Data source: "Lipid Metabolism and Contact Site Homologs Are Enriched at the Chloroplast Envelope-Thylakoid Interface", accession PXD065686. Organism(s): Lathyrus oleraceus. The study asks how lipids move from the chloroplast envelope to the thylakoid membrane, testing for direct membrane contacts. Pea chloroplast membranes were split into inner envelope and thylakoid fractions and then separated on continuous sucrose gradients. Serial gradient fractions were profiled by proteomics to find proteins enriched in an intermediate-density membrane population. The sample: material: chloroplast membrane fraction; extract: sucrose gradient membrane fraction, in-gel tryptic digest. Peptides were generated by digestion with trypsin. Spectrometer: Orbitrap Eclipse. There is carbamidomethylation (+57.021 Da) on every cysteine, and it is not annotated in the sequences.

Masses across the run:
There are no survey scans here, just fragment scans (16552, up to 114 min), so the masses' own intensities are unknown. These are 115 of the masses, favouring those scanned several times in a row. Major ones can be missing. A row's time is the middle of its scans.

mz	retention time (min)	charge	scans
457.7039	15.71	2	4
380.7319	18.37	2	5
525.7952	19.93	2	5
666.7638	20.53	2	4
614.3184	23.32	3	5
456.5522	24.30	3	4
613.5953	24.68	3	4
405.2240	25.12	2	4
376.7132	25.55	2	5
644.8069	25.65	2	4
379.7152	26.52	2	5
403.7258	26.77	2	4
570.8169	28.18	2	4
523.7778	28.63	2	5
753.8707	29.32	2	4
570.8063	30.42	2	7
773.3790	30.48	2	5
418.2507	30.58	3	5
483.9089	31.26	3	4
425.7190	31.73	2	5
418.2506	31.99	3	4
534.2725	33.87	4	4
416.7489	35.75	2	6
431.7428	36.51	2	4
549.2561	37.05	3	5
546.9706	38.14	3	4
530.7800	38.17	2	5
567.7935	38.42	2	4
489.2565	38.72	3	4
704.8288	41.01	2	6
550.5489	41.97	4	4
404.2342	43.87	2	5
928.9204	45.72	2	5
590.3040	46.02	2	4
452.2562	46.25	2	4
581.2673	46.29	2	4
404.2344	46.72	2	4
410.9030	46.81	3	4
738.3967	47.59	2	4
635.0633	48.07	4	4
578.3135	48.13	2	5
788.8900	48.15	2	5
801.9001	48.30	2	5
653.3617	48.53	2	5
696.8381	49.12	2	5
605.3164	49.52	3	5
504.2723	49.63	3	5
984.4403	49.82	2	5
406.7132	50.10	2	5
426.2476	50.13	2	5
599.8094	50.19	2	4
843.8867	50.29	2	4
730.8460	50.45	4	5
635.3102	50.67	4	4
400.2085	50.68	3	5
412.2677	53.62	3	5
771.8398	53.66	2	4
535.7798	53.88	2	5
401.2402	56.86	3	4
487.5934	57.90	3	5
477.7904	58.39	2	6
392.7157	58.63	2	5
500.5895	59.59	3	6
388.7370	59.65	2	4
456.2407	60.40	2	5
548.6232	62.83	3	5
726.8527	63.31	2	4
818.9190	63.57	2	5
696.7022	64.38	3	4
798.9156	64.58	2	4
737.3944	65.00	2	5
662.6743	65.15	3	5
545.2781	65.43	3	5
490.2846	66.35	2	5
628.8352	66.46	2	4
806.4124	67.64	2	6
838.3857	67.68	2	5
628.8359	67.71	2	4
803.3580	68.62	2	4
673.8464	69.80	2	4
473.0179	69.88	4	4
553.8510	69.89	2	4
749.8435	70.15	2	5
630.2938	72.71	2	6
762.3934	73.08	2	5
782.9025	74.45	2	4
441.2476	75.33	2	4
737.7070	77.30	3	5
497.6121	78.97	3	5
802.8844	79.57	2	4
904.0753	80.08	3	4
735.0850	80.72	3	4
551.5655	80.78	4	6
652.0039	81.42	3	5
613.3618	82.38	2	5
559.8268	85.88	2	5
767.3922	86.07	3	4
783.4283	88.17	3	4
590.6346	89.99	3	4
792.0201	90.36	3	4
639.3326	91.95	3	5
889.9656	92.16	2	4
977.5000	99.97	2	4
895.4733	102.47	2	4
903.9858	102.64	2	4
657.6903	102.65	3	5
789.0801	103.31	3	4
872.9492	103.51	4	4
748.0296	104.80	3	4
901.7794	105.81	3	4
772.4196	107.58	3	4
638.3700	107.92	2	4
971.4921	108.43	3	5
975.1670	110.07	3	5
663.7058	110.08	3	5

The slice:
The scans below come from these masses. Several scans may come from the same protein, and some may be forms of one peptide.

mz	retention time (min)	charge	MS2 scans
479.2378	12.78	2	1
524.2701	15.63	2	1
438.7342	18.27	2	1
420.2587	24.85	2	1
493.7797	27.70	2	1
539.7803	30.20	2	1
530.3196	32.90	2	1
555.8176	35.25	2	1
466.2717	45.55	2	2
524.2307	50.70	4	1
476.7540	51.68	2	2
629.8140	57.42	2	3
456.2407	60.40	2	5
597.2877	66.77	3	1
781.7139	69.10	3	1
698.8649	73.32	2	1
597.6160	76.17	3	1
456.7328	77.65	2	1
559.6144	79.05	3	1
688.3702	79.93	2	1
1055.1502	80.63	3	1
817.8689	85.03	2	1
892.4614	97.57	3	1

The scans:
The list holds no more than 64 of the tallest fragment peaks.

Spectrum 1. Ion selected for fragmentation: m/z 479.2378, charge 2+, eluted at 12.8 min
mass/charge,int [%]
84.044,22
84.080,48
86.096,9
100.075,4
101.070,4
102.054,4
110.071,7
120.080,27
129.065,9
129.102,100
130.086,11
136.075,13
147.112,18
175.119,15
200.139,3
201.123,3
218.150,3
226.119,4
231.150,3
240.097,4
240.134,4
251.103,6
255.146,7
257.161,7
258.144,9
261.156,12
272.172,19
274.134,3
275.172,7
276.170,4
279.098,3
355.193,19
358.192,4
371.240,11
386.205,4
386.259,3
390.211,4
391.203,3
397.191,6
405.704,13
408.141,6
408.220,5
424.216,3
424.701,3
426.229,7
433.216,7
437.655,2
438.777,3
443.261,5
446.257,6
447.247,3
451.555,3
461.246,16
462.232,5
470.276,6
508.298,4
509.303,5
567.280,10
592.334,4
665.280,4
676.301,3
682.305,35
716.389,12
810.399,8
Peak identities:
immonium E-H2O: 84.044
immonium K-NH3: 84.080
immonium Q: 101.070
immonium E: 102.054
immonium F: 120.080
y(1)-H2O+: 129.102
y(1)-NH3+: 130.086
immonium Y: 136.075
y(1)+: 147.112
y(2)-H2O+: 257.161
y(2)-NH3+: 258.144
y(2)+: 275.172
b(2)+: 276.170
y(3)-H2O+: 386.205
b(3)+: 391.203
y(6)-NH3++: 397.191
y(6)++: 405.704
int. DYE: 408.141
y(4)+: 567.280
y(5)+: 682.305
y(6)+: 810.399
Candidate: FKDYEQK, 99%
Source protein: Uncharacterized protein (KIW84_074098, A0A9D4VSV0)

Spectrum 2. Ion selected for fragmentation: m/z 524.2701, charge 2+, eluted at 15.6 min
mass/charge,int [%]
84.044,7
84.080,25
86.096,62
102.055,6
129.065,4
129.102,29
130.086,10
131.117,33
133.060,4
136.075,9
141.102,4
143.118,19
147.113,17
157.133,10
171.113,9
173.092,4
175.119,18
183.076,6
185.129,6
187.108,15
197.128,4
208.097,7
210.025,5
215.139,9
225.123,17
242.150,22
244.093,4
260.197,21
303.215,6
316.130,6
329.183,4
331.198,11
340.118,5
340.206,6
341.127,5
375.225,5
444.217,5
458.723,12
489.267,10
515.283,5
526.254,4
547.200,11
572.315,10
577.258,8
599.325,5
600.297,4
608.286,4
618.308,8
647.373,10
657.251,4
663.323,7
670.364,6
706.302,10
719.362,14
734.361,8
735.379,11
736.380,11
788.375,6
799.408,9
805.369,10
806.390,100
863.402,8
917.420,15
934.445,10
Peak identities:
immonium E-H2O: 84.044
immonium K-NH3: 84.080
immonium L/I: 86.096
immonium E: 102.055
y(1)-H2O+: 129.102
y(1)-NH3+: 130.086
y(1)+: 147.113
b(2)-NH3+: 225.123
b(2)+: 242.150
int. EN: 244.093
y(2)+: 260.197
b(3)+: 329.183
y(3)+: 375.225
y(8)-H2O++: 458.723
y(4)+: 489.267
y(5)-H2O+: 600.297
y(5)+: 618.308
y(6)+: 719.362
y(7)-H2O+: 788.375
y(7)+: 806.390
y(8)-NH3+: 917.420
y(8)+: 934.445
Candidate: LQSTENDLK, 99%
Source protein: Uncharacterized protein (KIW84_074098, A0A9D4VSV0)

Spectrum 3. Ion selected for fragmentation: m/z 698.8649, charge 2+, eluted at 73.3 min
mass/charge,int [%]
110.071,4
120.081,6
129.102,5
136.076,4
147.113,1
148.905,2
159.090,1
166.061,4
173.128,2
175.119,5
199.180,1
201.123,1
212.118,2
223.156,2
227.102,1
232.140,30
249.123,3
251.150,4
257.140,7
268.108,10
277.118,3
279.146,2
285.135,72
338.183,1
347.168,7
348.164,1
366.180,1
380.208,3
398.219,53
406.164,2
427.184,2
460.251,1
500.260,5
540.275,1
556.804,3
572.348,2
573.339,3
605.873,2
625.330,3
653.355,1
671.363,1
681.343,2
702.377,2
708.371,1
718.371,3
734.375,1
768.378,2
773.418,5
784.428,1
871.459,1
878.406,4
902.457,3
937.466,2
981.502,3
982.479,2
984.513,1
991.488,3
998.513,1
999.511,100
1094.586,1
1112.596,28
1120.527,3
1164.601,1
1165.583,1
Peak identities:
immonium H: 110.071
immonium F: 120.081
y(1)+: 175.119
int. HL-CO: 223.156
int. PE: 227.102
y(2)+: 232.140
int. HL: 251.150
a(2)+: 257.140
b(2)+: 285.135
y(3)+: 347.168
b(3)-H2O+: 380.208
b(3)+: 398.219
int. PEAE: 427.184
y(4)+: 460.251
y(9)++: 500.260
y(10)++: 556.804
y(5)+: 573.339
y(11)++: 625.330
int. PEAELL: 653.355
y(6)+: 702.377
y(7)+: 773.418
y(8)+: 902.457
y(9)-H2O+: 981.502
y(9)-NH3+: 982.479
y(9)+: 999.511
y(10)-H2O+: 1094.586
y(10)+: 1112.596
b(10)+: 1165.583
Candidate: FHLPEAELLN[Deamidated]GR, 99%
Source protein: Uncharacterized protein (KIW84_042323, A0A9D4XFB2)

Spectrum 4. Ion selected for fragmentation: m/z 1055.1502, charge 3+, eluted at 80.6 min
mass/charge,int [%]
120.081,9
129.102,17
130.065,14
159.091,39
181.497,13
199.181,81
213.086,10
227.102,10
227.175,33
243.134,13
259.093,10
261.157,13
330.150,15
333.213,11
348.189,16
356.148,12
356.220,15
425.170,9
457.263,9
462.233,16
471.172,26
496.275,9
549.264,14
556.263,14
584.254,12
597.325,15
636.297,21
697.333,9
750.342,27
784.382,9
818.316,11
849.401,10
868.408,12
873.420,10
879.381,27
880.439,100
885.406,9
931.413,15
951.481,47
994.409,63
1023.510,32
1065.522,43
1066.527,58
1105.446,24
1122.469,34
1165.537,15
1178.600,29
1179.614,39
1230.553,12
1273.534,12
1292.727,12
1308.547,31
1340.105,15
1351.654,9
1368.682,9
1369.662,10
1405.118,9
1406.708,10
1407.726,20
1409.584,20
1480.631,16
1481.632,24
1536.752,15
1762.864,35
Peak identities:
immonium F: 120.081
y(1)-H2O+: 129.102
immonium W: 159.091
a(2)+: 199.181
b(2)+: 227.175
int. LE: 243.134
int. EE: 259.093
y(2)+: 261.157
y(3)+: 348.189
b(3)+: 356.220
y(4)+: 462.233
y(5)+: 549.264
y(6)+: 636.297
y(7)+: 750.342
y(8)+: 879.381
y(9)+: 994.409
y(10)-NH3+: 1105.446
y(10)+: 1122.469
y(11)+: 1308.547
b(11)-NH3+: 1351.654
b(11)+: 1368.682
y(12)+: 1409.584
y(13)+: 1480.631
y(13)+ iso1: 1481.632
b(12)-H2O+: 1536.752
Candidate: LLEETTFYDKQWQATWQDENSSNSNK picked at isotope +1, 98%
Source protein: Uncharacterized protein (KIW84_042323, A0A9D4XFB2)

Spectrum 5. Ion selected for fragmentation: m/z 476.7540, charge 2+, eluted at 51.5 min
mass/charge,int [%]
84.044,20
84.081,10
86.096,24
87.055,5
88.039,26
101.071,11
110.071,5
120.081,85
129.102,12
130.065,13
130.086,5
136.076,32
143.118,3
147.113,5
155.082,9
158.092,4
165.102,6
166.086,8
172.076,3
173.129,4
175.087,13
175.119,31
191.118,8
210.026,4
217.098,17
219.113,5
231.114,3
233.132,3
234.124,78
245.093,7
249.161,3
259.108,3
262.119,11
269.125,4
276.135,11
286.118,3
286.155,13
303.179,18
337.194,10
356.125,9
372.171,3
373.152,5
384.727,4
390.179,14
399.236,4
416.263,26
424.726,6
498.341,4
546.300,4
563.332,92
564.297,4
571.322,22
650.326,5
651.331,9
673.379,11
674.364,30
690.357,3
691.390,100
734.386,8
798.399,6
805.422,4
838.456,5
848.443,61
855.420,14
Peak identities:
immonium Q-NH3: 84.044
immonium L/I: 86.096
a(1)+: 87.055
immonium Q: 101.071
immonium F: 120.081
y(1)-NH3+: 158.092
y(1)+: 175.119
a(2)+: 234.124
b(2)-NH3+: 245.093
b(2)+: 262.119
int. FQ: 276.135
y(2)-NH3+: 286.155
y(2)+: 303.179
b(3)-H2O+: 372.171
b(3)-NH3+: 373.152
b(3)+: 390.179
y(3)-NH3+: 399.236
y(3)+: 416.263
y(4)-NH3+: 546.300
y(4)+: 563.332
b(5)+: 650.326
y(5)-NH3+: 674.364
y(5)+: 691.390
y(6)+: 838.456
Candidate: NFQFIQR, 99%
Source protein: Uncharacterized protein (KIW84_076220, A0A9D4VXI3)

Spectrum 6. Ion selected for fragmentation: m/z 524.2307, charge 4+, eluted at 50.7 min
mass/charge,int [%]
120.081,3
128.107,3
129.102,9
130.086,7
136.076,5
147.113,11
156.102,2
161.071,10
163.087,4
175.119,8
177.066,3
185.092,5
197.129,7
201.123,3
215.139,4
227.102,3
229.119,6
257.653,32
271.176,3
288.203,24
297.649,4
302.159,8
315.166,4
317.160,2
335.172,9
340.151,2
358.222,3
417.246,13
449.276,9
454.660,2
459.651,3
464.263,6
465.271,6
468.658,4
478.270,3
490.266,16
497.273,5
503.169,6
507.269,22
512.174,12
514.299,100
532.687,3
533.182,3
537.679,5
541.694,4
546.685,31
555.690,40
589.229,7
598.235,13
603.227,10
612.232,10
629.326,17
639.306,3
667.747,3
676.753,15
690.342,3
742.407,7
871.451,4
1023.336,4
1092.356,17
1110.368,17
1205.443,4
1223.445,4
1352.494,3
Peak identities:
y(1)+: 175.119
int. SI: 201.123
int. PE: 227.102
int. ID: 229.119
y(4)++: 257.653
y(2)-NH3+: 271.176
y(2)+: 288.203
y(5)++: 315.166
y(3)+: 417.246
b(8)++: 454.660
y(4)-NH3+: 497.273
b(9)-H2O++: 503.169
b(9)++: 512.174
y(4)+: 514.299
b(10)-H2O++: 546.685
b(10)++: 555.690
b(11)-H2O++: 603.227
b(11)++: 612.232
y(5)+: 629.326
b(12)-H2O++: 667.747
b(12)++: 676.753
y(6)+: 742.407
y(7)+: 871.451
b(9)+: 1023.336
b(10)-H2O+: 1092.356
b(10)+: 1110.368
b(11)-H2O+: 1205.443
b(11)+: 1223.445
b(12)+: 1352.494
Candidate: SSN[Deamidated]HNHDDDSIEIDPELR, 45%; else SSNHN[Deamidated]HDDDSIEIDPELR, 45%
Same sequence; the site is what is uncertain.
Source protein: Uncharacterized protein (KIW84_076220, A0A9D4VXI3)

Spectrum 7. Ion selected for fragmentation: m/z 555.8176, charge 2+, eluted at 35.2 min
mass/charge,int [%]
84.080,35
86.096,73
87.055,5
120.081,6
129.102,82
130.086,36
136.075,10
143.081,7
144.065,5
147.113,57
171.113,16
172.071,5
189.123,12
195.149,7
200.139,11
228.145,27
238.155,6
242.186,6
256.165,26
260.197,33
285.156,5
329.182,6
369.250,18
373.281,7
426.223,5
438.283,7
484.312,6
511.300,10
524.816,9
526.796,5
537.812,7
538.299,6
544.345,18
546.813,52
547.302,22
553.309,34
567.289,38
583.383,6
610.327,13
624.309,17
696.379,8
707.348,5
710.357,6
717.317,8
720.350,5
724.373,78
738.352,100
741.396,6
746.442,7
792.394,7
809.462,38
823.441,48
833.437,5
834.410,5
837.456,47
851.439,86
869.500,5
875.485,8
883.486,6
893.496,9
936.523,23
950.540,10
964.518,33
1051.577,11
Peak identities:
immonium K-NH3: 84.080
immonium L/I: 86.096
y(1)-H2O+: 129.102
y(1)-NH3+: 130.086
y(1)+: 147.113
y(2)-H2O+: 242.186
y(2)+: 260.197
y(3)+: 373.281
b(7)++: 426.223
precursor-H2O++: 546.813
precursor-NH3++: 547.302
a(6)+: 710.357
b(6)+: 738.352
a(7)+: 823.441
b(7)-NH3+: 834.410
b(7)+: 851.439
y(8)-H2O+: 936.523
b(8)+: 964.518
Candidate: RLHTDDLLK, 40%
Source protein: Reverse transcriptase zinc-binding domain-containing protein (KIW84_013985, A0A9D5GYX5), if the peptide is right

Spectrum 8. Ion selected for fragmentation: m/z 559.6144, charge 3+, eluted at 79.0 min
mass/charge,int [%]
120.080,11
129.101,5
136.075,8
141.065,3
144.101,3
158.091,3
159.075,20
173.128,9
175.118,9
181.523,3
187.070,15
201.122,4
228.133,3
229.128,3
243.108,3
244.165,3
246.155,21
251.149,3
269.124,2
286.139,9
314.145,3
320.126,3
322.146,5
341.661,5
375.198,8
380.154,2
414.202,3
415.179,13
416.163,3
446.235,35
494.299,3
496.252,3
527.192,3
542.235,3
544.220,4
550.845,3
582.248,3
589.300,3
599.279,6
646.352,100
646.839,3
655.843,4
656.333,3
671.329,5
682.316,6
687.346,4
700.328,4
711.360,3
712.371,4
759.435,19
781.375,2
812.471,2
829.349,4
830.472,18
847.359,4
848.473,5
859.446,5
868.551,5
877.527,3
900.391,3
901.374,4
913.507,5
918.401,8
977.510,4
Peak identities:
y(1)-NH3+: 158.091
a(2)+: 159.075
int. LS-CO: 173.128
y(1)+: 175.118
b(2)+: 187.070
int. LS: 201.122
int. VQ: 228.133
y(2)-NH3+: 229.128
int. QN: 243.108
y(2)+: 246.155
b(3)+: 286.139
int. QNA: 314.145
int. ATM[Oxidation]: 320.126
y(3)+: 375.198
b(4)+: 414.202
y(4)+: 446.235
b(6)-NH3+: 582.248
b(6)+: 599.279
y(6)+: 646.352
b(7)-H2O+: 682.316
y(13)-H2O++: 687.346
b(7)+: 700.328
y(7)+: 759.435
y(8)-H2O+: 812.471
b(8)-H2O+: 829.349
y(8)+: 830.472
b(8)+: 847.359
b(9)-H2O+: 900.391
b(9)-NH3+: 901.374
y(9)-CH4SO+: 913.507
b(9)+: 918.401
y(9)+: 977.510
Candidate: DAVQNATM[Oxidation]ALSLAEAR, 99%
Source protein: K(+) efflux antiporter 2 (KIW84_033671, A0A9D4XWH9)

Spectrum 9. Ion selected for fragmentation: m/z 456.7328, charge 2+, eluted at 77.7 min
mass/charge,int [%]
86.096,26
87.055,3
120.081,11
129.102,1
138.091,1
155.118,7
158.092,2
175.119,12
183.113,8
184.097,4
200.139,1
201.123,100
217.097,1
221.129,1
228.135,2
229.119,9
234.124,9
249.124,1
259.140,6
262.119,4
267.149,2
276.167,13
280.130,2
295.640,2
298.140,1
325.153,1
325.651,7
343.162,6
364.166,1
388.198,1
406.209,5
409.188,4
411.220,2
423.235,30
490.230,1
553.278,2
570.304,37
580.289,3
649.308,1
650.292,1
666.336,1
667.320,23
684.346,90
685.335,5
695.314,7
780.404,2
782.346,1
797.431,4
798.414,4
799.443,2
Peak identities:
immonium L/I: 86.096
immonium N: 87.055
immonium F: 120.081
y(1)-NH3+: 158.092
y(1)+: 175.119
int. LN-CO: 200.139
a(2)+: 201.123
int. FT-CO: 221.129
int. LN: 228.135
b(2)+: 229.119
int. NF-CO: 234.124
int. FT: 249.124
y(2)-NH3+: 259.140
int. NF: 262.119
y(2)+: 276.167
b(3)-H2O+: 325.153
b(3)+: 343.162
y(3)-NH3+: 406.209
int. NFF: 409.188
y(3)+: 423.235
b(4)+: 490.230
y(4)-NH3+: 553.278
y(4)+: 570.304
y(5)-H2O+: 666.336
y(5)-NH3+: 667.320
y(5)+: 684.346
y(6)-NH3+: 780.404
y(6)+: 797.431
Candidate: N[Deamidated]LNFFTR, 99%
Source protein: Uncharacterized protein (KIW84_076220, A0A9D4VXI3)

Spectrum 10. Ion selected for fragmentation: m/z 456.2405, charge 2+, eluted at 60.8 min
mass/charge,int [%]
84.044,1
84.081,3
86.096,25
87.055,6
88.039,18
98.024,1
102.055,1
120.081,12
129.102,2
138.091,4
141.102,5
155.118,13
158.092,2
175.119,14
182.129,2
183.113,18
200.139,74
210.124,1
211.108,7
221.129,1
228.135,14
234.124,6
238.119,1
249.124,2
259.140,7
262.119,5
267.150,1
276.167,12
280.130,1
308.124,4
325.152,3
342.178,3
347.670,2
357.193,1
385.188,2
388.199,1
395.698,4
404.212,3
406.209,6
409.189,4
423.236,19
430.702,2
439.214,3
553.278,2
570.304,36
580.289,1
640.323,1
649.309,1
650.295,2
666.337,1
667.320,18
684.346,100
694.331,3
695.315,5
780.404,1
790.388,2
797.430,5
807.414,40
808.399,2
Relative to scan 9, the neutral mass is about 0.98 Da lighter. The peaks in common include scan 9's y(1)+, y(2)+, y(3)+, y(4)+, y(5)+ and y(6)+. Shifted by that mass: that scan's b(2)+ to 228.135, b(3)+ to 342.178.
Peak identities:
immonium L/I: 86.096
a(1)+: 87.055
immonium F: 120.081
y(1)-NH3+: 158.092
y(1)+: 175.119
a(2)+: 200.139
b(2)-H2O+: 210.124
b(2)-NH3+: 211.108
int. FT-CO: 221.129
b(2)+: 228.135
int. NF-CO: 234.124
int. FT: 249.124
y(2)-NH3+: 259.140
int. NF: 262.119
y(2)+: 276.167
b(3)-NH3+: 325.152
b(3)+: 342.178
y(3)-NH3+: 406.209
int. NFF: 409.189
y(3)+: 423.236
y(4)-NH3+: 553.278
y(4)+: 570.304
y(5)-H2O+: 666.337
y(5)-NH3+: 667.320
y(5)+: 684.346
y(6)-NH3+: 780.404
y(6)+: 797.430
Candidate: NLNFFTR, 99%
Source protein: Uncharacterized protein (KIW84_076220, A0A9D4VXI3)

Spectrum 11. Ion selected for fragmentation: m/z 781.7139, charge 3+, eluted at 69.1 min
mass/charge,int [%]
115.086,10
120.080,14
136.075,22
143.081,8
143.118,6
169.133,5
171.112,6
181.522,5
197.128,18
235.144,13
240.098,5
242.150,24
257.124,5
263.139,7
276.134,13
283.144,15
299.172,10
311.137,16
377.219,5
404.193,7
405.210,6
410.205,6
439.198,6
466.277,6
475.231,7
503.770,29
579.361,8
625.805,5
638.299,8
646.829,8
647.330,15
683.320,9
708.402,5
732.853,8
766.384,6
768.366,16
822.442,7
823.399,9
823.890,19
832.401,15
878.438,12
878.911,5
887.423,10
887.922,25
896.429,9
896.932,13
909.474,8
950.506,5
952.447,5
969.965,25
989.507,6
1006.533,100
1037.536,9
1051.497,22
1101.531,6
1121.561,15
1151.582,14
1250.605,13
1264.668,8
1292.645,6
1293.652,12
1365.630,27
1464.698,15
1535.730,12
Peak identities:
a(2)+: 115.086
immonium F: 120.080
immonium Y: 136.075
b(2)+: 143.081
int. AV-CO: 143.118
int. AV: 171.112
int. VY-CO: 235.144
b(3)+: 242.150
int. QQ: 257.124
int. VY: 263.139
int. FQ: 276.134
int. YF-CO: 283.144
int. QAV: 299.172
int. YF: 311.137
a(4)+: 377.219
int. FQQ: 404.193
b(4)+: 405.210
int. VYF: 410.205
int. YFQ: 439.198
y(3)+: 466.277
int. FQQA: 475.231
y(8)++: 503.770
y(4)+: 579.361
y(10)++: 625.805
y(11)++: 683.320
y(5)+: 708.402
y(12)++: 732.853
y(13)++: 768.366
y(6)+: 822.442
y(14)-H2O++: 823.399
y(14)-NH3++: 823.890
y(14)++: 832.401
y(15)-H2O++: 887.423
y(15)-NH3++: 887.922
y(15)++: 896.429
y(15)++ iso1: 896.932
y(7)+: 909.474
y(16)++: 969.965
y(8)-NH3+: 989.507
y(8)+: 1006.533
y(17)++: 1051.497
y(9)+: 1121.561
y(10)+: 1250.605
y(11)+: 1365.630
y(12)+: 1464.698
y(13)+: 1535.730
Candidate: AAVYFQQAVDEDPSNELYRK, 99%
Source protein: Mitochondrial import receptor subunit tom20 (KIW84_012257, A0A9D5GWG0)

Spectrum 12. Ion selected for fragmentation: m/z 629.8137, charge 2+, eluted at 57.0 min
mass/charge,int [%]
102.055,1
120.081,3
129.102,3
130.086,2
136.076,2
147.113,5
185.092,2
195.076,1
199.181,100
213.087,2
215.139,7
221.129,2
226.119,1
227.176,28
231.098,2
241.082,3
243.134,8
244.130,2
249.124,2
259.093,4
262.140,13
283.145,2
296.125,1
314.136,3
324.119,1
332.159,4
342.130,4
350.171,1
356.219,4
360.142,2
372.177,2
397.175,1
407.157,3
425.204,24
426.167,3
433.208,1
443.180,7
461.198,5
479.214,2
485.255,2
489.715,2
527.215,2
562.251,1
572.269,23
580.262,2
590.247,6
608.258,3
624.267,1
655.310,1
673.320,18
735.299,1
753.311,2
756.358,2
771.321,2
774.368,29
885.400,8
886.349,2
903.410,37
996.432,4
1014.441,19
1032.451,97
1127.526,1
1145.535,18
Peak identities:
immonium E: 102.055
immonium F: 120.081
y(1)-H2O+: 129.102
y(1)-NH3+: 130.086
immonium Y: 136.076
y(1)+: 147.113
a(2)+: 199.181
int. ET-H2O: 213.087
int. LE-CO: 215.139
int. TF-CO: 221.129
b(2)+: 227.176
int. ET: 231.098
int. EE-H2O: 241.082
int. LE: 243.134
y(2)-H2O+: 244.130
int. TF: 249.124
int. EE: 259.093
y(2)+: 262.140
int. TTF-H2O: 332.159
int. EET-H2O: 342.130
int. TTF: 350.171
b(3)+: 356.219
int. EET: 360.142
int. LEE: 372.177
y(3)+: 425.204
int. FYD: 426.167
int. ETTF: 479.214
int. TFYD: 527.215
y(4)+: 572.269
y(5)-H2O+: 655.310
y(5)+: 673.320
y(6)-H2O+: 756.358
y(6)+: 774.368
y(7)-H2O+: 885.400
y(7)+: 903.410
y(8)-H2O+: 1014.441
y(8)+: 1032.451
y(9)-H2O+: 1127.526
y(9)+: 1145.535
Candidate: LLEETTFYDK, 99%
Source protein: Uncharacterized protein (KIW84_042323, A0A9D4XFB2)

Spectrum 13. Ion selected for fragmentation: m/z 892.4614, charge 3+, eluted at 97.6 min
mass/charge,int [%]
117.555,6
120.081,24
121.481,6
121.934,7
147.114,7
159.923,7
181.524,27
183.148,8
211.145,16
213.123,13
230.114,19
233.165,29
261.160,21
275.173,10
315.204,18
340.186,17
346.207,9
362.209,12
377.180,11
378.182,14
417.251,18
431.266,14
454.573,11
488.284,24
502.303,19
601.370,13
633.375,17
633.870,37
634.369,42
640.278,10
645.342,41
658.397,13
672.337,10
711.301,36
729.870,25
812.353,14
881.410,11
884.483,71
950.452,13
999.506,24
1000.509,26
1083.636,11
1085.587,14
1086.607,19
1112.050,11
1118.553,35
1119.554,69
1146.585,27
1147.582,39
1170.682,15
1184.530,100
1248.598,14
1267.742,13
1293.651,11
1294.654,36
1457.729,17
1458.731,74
Peak identities:
immonium F: 120.081
y(1)+: 147.114
y(2)+: 275.173
y(3)+: 346.207
y(4)+: 417.251
y(5)+: 488.284
y(6)+: 601.370
y(7)+: 658.397
y(9)+: 884.483
y(10)+: 999.506
b(16)-H2O++: 1000.509
y(11)+: 1146.585
y(12)+: 1293.651
Candidate: NLNFFTRIFTQFFDPEGIAAAQK, 99%
Source protein: Uncharacterized protein (KIW84_076220, A0A9D4VXI3)

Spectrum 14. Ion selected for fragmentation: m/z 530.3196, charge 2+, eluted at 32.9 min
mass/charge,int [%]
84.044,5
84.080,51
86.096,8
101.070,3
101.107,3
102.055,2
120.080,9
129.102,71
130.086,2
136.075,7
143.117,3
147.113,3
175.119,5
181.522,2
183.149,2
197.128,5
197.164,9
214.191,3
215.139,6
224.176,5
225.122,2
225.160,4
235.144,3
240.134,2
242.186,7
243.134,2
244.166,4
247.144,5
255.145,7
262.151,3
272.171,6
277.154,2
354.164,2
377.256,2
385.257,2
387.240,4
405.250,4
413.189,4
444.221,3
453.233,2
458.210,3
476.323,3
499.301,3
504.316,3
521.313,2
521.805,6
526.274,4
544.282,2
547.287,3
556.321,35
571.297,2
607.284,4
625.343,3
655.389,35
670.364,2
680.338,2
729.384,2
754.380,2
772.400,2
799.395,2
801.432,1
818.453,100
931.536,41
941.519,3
Peak identities:
immonium K-NH3: 84.080
immonium L/I: 86.096
a(1)+: 101.107
immonium Y: 136.075
y(1)+: 175.119
a(2)+: 214.191
b(2)-H2O+: 224.176
b(2)-NH3+: 225.160
b(2)+: 242.186
y(2)-NH3+: 255.145
y(2)+: 272.171
int. LY: 277.154
a(3)+: 377.256
y(3)+: 385.257
b(3)-H2O+: 387.240
b(3)+: 405.250
a(4)+: 476.323
y(4)+: 499.301
b(4)+: 504.316
precursor-H2O++: 521.313
precursor-NH3++: 521.805
y(5)+: 556.321
y(6)+: 655.389
y(7)-NH3+: 801.432
y(7)+: 818.453
y(8)+: 931.536
Candidate: KLYVGNIPR, 99%
Source protein: Small ribosomal subunit protein cS22 (KIW84_055717, A0A9D4WWD3)

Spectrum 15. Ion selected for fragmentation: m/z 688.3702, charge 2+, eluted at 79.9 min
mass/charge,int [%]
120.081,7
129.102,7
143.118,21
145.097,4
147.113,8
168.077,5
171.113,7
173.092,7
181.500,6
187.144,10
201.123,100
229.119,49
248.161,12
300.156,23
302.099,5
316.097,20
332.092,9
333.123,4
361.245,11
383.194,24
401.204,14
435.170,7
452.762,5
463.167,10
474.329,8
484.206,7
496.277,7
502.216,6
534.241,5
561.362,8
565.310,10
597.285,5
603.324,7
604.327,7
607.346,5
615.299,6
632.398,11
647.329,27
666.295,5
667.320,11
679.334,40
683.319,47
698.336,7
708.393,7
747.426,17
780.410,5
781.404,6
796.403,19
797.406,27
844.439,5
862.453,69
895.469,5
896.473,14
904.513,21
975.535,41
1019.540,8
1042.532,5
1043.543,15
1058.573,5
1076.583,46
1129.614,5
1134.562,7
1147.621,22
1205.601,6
Peak identities:
y(1)-H2O+: 129.102
int. AT-CO: 145.097
y(1)+: 147.113
int. AT: 173.092
a(2)+: 201.123
b(2)+: 229.119
y(2)+: 248.161
b(3)+: 300.156
int. DDA: 302.099
y(3)+: 361.245
b(4)-H2O+: 383.194
b(4)+: 401.204
y(4)+: 474.329
b(5)-H2O+: 496.277
y(5)+: 561.362
y(11)-H2O++: 565.310
y(6)+: 632.398
y(7)+: 747.426
y(8)-H2O+: 844.439
y(8)+: 862.453
y(9)+: 975.535
y(10)-H2O+: 1058.573
y(10)+: 1076.583
y(11)-H2O+: 1129.614
y(11)+: 1147.621
Candidate: DLATIDDASLLTK, 99%
Source protein: K(+) efflux antiporter 2 (KIW84_033671, A0A9D4XWH9)

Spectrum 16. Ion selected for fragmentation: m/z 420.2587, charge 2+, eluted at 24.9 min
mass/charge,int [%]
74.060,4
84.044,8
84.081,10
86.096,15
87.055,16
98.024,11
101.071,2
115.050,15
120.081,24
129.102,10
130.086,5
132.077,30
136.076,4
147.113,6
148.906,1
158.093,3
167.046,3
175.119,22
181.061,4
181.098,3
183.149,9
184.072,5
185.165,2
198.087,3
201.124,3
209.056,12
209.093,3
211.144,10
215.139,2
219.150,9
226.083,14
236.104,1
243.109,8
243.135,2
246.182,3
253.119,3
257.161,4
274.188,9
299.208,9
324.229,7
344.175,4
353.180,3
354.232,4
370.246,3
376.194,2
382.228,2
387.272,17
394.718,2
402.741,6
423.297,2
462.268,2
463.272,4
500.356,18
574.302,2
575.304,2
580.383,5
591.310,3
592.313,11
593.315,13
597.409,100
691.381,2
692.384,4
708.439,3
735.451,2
Peak identities:
immonium Q-NH3: 84.044
immonium L/I: 86.096
a(1)+: 87.055
immonium Q: 101.071
y(1)-NH3+: 158.093
y(1)+: 175.119
int. PL-CO: 183.149
int. PL: 211.144
b(2)-NH3+: 226.083
b(2)+: 243.109
y(2)-NH3+: 257.161
y(2)+: 274.188
y(5)++: 299.208
int. PLI: 324.229
y(3)-NH3+: 370.246
y(3)+: 387.272
int. PLIV: 423.297
y(4)+: 500.356
y(5)-NH3+: 580.383
y(5)+: 597.409
y(6)-NH3+: 708.439
Candidate: NQPLIVR, 99%
Source protein: Bifunctional aspartokinase/homoserine dehydrogenase 1 (KIW84_071920, A0A9D4ZWH6)

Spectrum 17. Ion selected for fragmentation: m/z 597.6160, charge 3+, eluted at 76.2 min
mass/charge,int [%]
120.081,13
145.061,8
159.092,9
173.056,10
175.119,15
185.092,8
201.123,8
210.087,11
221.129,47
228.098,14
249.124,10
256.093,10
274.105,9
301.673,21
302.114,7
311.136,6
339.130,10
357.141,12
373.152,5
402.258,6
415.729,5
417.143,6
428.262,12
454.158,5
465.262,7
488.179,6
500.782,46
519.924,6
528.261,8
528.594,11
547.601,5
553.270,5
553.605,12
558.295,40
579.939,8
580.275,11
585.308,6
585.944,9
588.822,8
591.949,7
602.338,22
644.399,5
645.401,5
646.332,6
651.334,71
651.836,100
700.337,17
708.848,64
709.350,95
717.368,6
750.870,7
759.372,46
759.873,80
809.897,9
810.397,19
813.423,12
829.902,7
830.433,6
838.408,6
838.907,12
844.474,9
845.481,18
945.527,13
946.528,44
Peak identities:
a(2)+: 145.061
immonium W: 159.092
b(2)+: 173.056
y(1)+: 175.119
b(3)-H2O+: 256.093
b(3)+: 274.105
y(5)++: 301.673
int. DW: 302.114
b(4)-H2O+: 357.141
int. WDA: 373.152
y(3)+: 402.258
y(7)++: 415.729
int. DWD: 417.143
y(8)++: 465.262
int. DWDA: 488.179
y(9)++: 500.782
y(10)++: 558.295
y(5)-NH3+: 585.308
y(5)+: 602.338
y(11)++: 651.334
y(11)++ iso1: 651.836
y(6)-NH3+: 700.337
y(12)++: 708.848
y(12)++ iso1: 709.350
y(6)+: 717.368
y(13)++: 759.372
y(13)++ iso1: 759.873
y(14)++: 809.897
y(7)-NH3+: 813.423
y(15)-NH3++: 829.902
y(15)++: 838.408
Candidate: N[Deamidated]GTTDWDAVIDAEARR, 98%
Source protein: Uncharacterized protein (KIW84_042323, A0A9D4XFB2)

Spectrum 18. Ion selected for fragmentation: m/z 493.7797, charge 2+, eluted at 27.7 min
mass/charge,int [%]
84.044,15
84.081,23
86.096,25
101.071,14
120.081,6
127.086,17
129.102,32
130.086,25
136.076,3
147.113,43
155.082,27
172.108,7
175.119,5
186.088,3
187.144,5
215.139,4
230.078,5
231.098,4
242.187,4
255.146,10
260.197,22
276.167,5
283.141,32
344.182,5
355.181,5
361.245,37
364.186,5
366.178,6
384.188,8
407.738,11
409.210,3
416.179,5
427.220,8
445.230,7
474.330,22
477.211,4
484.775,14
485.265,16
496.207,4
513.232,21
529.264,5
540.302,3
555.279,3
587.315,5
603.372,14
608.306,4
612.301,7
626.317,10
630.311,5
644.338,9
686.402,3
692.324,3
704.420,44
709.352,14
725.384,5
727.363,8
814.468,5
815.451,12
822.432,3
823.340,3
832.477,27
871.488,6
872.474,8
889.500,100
Peak identities: -
Candidate: none found

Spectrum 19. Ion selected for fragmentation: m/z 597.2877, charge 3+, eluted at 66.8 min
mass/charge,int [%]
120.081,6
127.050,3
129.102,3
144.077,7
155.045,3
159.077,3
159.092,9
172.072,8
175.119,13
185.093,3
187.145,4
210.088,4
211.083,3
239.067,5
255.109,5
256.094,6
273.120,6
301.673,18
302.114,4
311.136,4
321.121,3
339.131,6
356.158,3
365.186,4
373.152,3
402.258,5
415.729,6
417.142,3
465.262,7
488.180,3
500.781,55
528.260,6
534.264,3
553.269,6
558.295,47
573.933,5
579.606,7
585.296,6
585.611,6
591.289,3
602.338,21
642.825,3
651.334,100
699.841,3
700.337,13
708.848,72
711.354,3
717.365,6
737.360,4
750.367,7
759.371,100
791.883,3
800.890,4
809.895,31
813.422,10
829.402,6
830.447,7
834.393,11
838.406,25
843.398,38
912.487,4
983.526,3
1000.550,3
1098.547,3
Relative to scan 17, this peptide measures about 0.98 Da lighter. Shared peaks include that scan's y(8)++, y(9)++, y(10)++, y(11)++, y(12)++, y(13)++, y(14)++ and y(15)++. Shifted by that mass: scan 17's b(2)+ to 172.072, b(3)+ to 273.120.
Peak identities:
a(2)+: 144.077
b(2)-NH3+: 155.045
int. GT: 159.077
immonium W: 159.092
b(2)+: 172.072
y(1)+: 175.119
b(3)-H2O+: 255.109
b(3)-NH3+: 256.094
b(3)+: 273.120
y(5)++: 301.673
int. DW: 302.114
b(4)-H2O+: 356.158
int. WDA: 373.152
y(3)+: 402.258
y(7)++: 415.729
int. DWD: 417.142
y(8)++: 465.262
int. DWDA: 488.180
y(9)++: 500.781
y(10)++: 558.295
precursor-H2O+++: 591.289
y(5)+: 602.338
y(11)-NH3++: 642.825
y(11)++: 651.334
y(12)-H2O++: 699.841
y(6)-NH3+: 700.337
y(12)++: 708.848
y(6)+: 717.365
y(13)-H2O++: 750.367
y(13)++: 759.371
y(14)-H2O++: 800.890
y(14)++: 809.895
y(7)-NH3+: 813.422
y(15)-H2O++: 829.402
y(7)+: 830.447
y(15)++: 838.406
y(8)-NH3+: 912.487
y(9)-NH3+: 983.526
y(9)+: 1000.550
y(10)-NH3+: 1098.547
Candidate: NGTTDWDAVIDAEARR, 99%
Source protein: Uncharacterized protein (KIW84_042323, A0A9D4XFB2)

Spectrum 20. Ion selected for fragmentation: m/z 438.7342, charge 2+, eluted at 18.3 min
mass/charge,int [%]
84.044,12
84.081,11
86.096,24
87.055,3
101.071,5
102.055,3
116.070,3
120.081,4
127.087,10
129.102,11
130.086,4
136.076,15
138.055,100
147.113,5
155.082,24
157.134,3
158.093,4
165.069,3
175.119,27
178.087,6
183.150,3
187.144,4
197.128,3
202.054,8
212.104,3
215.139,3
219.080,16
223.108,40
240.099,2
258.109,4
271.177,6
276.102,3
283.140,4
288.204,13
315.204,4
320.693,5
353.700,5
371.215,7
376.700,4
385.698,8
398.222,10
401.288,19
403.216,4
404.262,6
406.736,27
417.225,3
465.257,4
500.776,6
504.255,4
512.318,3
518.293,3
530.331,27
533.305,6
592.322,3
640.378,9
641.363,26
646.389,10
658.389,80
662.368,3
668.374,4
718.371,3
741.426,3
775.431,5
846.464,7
Peak identities:
immonium E-H2O: 84.044
immonium L/I: 86.096
immonium Q: 101.071
immonium E: 102.055
b(2)-CH4SO+: 155.082
y(1)-NH3+: 158.093
y(1)+: 175.119
b(2)+: 219.080
y(2)-NH3+: 271.177
b(3)-CH4SO+: 283.140
y(2)+: 288.204
y(5)-H2O++: 320.693
y(6)-CH4SO++: 371.215
y(3)+: 401.288
y(6)++: 403.216
precursor-CH4SO++: 406.736
y(4)-H2O+: 512.318
y(4)+: 530.331
y(5)-H2O+: 640.378
y(5)-NH3+: 641.363
y(5)+: 658.389
y(6)-CH4SO+: 741.426
Candidate: AM[Oxidation]QEILR, 99%
Source protein: 2-phytyl-1,4-beta-naphthoquinone methyltransferase, chloroplastic (MENG, A0A9D5B7J1)

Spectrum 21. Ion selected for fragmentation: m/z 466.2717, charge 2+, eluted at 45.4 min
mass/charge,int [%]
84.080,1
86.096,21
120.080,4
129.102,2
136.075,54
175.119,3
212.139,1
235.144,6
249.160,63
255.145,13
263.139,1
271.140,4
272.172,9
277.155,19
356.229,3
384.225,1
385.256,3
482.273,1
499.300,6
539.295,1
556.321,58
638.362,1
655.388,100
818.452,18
Against scan 14, this peptide measures about 128.10 Da lighter. Shared peaks include scan 14's y(1)+, y(2)+, y(3)+, y(4)+, y(5)+, y(6)+ and y(7)+. Moved by the same mass: that scan's b(3)+ to 277.155 (b(2)+ here).
Peak identities:
immonium L/I: 86.096
immonium Y: 136.075
y(1)+: 175.119
int. YV-CO: 235.144
a(2)+: 249.160
y(2)-NH3+: 255.145
int. YV: 263.139
int. VGN: 271.140
y(2)+: 272.172
b(2)+: 277.155
int. VGNI: 384.225
y(3)+: 385.256
y(4)-NH3+: 482.273
y(4)+: 499.300
y(5)-NH3+: 539.295
y(5)+: 556.321
y(6)-NH3+: 638.362
y(6)+: 655.388
y(7)+: 818.452
Candidate: LYVGNIPR, 99%
Source protein: Small ribosomal subunit protein cS22 (KIW84_055717, A0A9D4WWD3)

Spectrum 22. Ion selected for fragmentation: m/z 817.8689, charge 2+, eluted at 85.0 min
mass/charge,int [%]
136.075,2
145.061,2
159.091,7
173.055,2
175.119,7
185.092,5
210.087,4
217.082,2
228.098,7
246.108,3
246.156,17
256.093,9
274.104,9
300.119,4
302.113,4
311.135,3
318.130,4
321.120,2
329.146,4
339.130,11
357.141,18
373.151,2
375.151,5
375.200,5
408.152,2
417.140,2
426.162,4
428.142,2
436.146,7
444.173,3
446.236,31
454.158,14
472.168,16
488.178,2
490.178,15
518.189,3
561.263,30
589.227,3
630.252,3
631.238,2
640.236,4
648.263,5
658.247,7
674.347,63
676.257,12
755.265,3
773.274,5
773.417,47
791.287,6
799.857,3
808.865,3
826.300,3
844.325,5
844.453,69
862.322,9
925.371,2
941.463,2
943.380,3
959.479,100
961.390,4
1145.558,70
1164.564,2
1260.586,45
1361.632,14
Relative to scan 17, the neutral mass is about 156.10 Da lighter. Shared peaks include that scan's b(2)+, b(3)+ and y(1)+. Shifted by that mass: scan 17's y(3)+ to 246.156 (y(2)+ here), y(5)+ to 446.236 (y(4)+ here), y(6)+ to 561.263 (y(5)+ here).
Peak identities:
a(2)+: 145.061
immonium W: 159.091
b(2)+: 173.055
y(1)+: 175.119
int. TD: 217.082
a(3)+: 246.108
y(2)+: 246.156
b(3)-H2O+: 256.093
b(3)+: 274.104
int. TTD-H2O: 300.119
int. DW: 302.113
int. TTD: 318.130
b(4)-H2O+: 357.141
int. WDA: 373.151
b(4)+: 375.151
y(3)+: 375.200
int. DWD: 417.140
y(4)+: 446.236
b(5)-H2O+: 472.168
int. DWDA: 488.178
b(5)+: 490.178
int. TDWD: 518.189
y(5)+: 561.263
a(6)+: 648.263
b(6)-H2O+: 658.247
y(6)+: 674.347
b(6)+: 676.257
b(7)-H2O+: 773.274
y(7)+: 773.417
b(7)+: 791.287
precursor-H2O++: 808.865
y(8)+: 844.453
b(8)+: 862.322
y(9)-H2O+: 941.463
b(9)-H2O+: 943.380
y(9)+: 959.479
b(9)+: 961.390
y(10)+: 1145.558
y(11)+: 1260.586
y(12)+: 1361.632
Candidate: N[Deamidated]GTTDWDAVIDAEAR, 99%
Source protein: Uncharacterized protein (KIW84_042323, A0A9D4XFB2)

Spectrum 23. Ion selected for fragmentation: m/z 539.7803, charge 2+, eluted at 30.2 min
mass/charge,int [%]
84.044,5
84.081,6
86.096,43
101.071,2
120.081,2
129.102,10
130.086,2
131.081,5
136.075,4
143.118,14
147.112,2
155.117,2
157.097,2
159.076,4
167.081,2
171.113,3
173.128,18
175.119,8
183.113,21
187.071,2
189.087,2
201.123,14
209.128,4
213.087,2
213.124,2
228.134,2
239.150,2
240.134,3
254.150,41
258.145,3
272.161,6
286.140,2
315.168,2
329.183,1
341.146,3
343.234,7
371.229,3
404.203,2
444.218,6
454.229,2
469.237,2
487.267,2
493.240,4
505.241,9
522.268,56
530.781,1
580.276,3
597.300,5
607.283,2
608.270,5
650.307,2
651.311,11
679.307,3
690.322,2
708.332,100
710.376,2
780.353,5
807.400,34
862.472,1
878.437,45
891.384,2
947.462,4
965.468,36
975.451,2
Peak identities:
immonium E-H2O: 84.044
immonium L/I: 86.096
int. VG-CO: 129.102
int. SA-CO: 131.081
immonium Y: 136.075
int. AV-CO: 143.118
int. VG: 157.097
int. SA: 159.076
int. AV: 171.113
a(2)+: 173.128
y(1)+: 175.119
b(2)-H2O+: 183.113
int. GE: 187.071
b(2)+: 201.123
int. AVG: 228.134
int. SAV-H2O: 240.134
b(3)-H2O+: 254.150
int. SAV: 258.145
b(3)+: 272.161
int. VGE: 286.140
int. SAVG: 315.168
a(4)+: 343.234
b(4)+: 371.229
y(7)++: 404.203
y(4)-NH3+: 505.241
y(4)+: 522.268
precursor-H2O++: 530.781
y(5)+: 651.311
y(6)-H2O+: 690.322
y(6)+: 708.332
y(7)+: 807.400
y(8)+: 878.437
y(9)-H2O+: 947.462
y(9)+: 965.468
Candidate: ISAVGEPSYR, 99%
Source protein: Pentatricopeptide repeat-containing protein (KIW84_070720, A0A9D4VGT8)

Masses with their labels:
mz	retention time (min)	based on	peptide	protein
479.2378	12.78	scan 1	FKDYEQK	Uncharacterized protein (A0A9D4VSV0)
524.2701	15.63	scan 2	LQSTENDLK	Uncharacterized protein (A0A9D4VSV0)
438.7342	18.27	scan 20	AM[Oxidation]QEILR	MENG
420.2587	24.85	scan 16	NQPLIVR	Bifunctional aspartokinase/homoserine dehydrogenase 1 (A0A9D4ZWH6)
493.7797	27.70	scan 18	unassigned	-
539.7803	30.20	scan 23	ISAVGEPSYR	Pentatricopeptide repeat-containing protein (A0A9D4VGT8)
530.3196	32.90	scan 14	KLYVGNIPR	Small ribosomal subunit protein cS22 (A0A9D4WWD3)
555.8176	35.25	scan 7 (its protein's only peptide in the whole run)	RLHTDDLLK (only a guess)	Reverse transcriptase zinc-binding domain-containing protein (A0A9D5GYX5), if the peptide is right (rests on one peptide)
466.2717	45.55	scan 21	LYVGNIPR	Small ribosomal subunit protein cS22 (A0A9D4WWD3)
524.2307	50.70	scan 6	SSN[Deamidated]HNHDDDSIEIDPELR (site uncertain)	Uncharacterized protein (A0A9D4VXI3)
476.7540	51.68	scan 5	NFQFIQR	Uncharacterized protein (A0A9D4VXI3)
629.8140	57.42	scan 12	LLEETTFYDK	Uncharacterized protein (A0A9D4XFB2)
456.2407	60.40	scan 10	NLNFFTR	Uncharacterized protein (A0A9D4VXI3)
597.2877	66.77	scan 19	NGTTDWDAVIDAEARR	Uncharacterized protein (A0A9D4XFB2)
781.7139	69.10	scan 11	AAVYFQQAVDEDPSNELYRK	Mitochondrial import receptor subunit tom20 (A0A9D5GWG0)
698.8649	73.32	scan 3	FHLPEAELLN[Deamidated]GR	Uncharacterized protein (A0A9D4XFB2)
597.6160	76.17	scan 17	N[Deamidated]GTTDWDAVIDAEARR	Uncharacterized protein (A0A9D4XFB2)
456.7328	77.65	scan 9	N[Deamidated]LNFFTR	Uncharacterized protein (A0A9D4VXI3)
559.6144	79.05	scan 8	DAVQNATM[Oxidation]ALSLAEAR	K(+) efflux antiporter 2 (A0A9D4XWH9)
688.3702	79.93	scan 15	DLATIDDASLLTK	K(+) efflux antiporter 2 (A0A9D4XWH9)
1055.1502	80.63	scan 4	LLEETTFYDKQWQATWQDENSSNSNK picked at isotope +1	Uncharacterized protein (A0A9D4XFB2)
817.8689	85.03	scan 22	N[Deamidated]GTTDWDAVIDAEAR	Uncharacterized protein (A0A9D4XFB2)
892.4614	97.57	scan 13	NLNFFTRIFTQFFDPEGIAAAQK	Uncharacterized protein (A0A9D4VXI3)

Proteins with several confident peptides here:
- Scans 1 and 2: 2 peptides of Uncharacterized protein (KIW84_074098, A0A9D4VSV0). These scans cover residues 744-752 and 1194-1200 of its 1360 residues.
- Scans 3, 4, 12, 17, 19 and 22: 5 peptides of Uncharacterized protein (KIW84_042323, A0A9D4XFB2). These scans cover residues 112-127, 160-171 and 226-251 of its 251 residues.
- Scans 5, 6, 9, 10 and 13: 4 peptides of Uncharacterized protein (KIW84_076220, A0A9D4VXI3). These scans cover residues 48-65, 71-77 and 99-121 of its 135 residues.
- Scans 8 and 15: 2 peptides of K(+) efflux antiporter 2 (KIW84_033671, A0A9D4XWH9). These scans cover residues 231-246 and 411-423 of its 1199 residues.
- Scans 14 and 21: 2 peptides of Small ribosomal subunit protein cS22 (KIW84_055717, A0A9D4WWD3). These scans cover residues 63-71 of its 249 residues.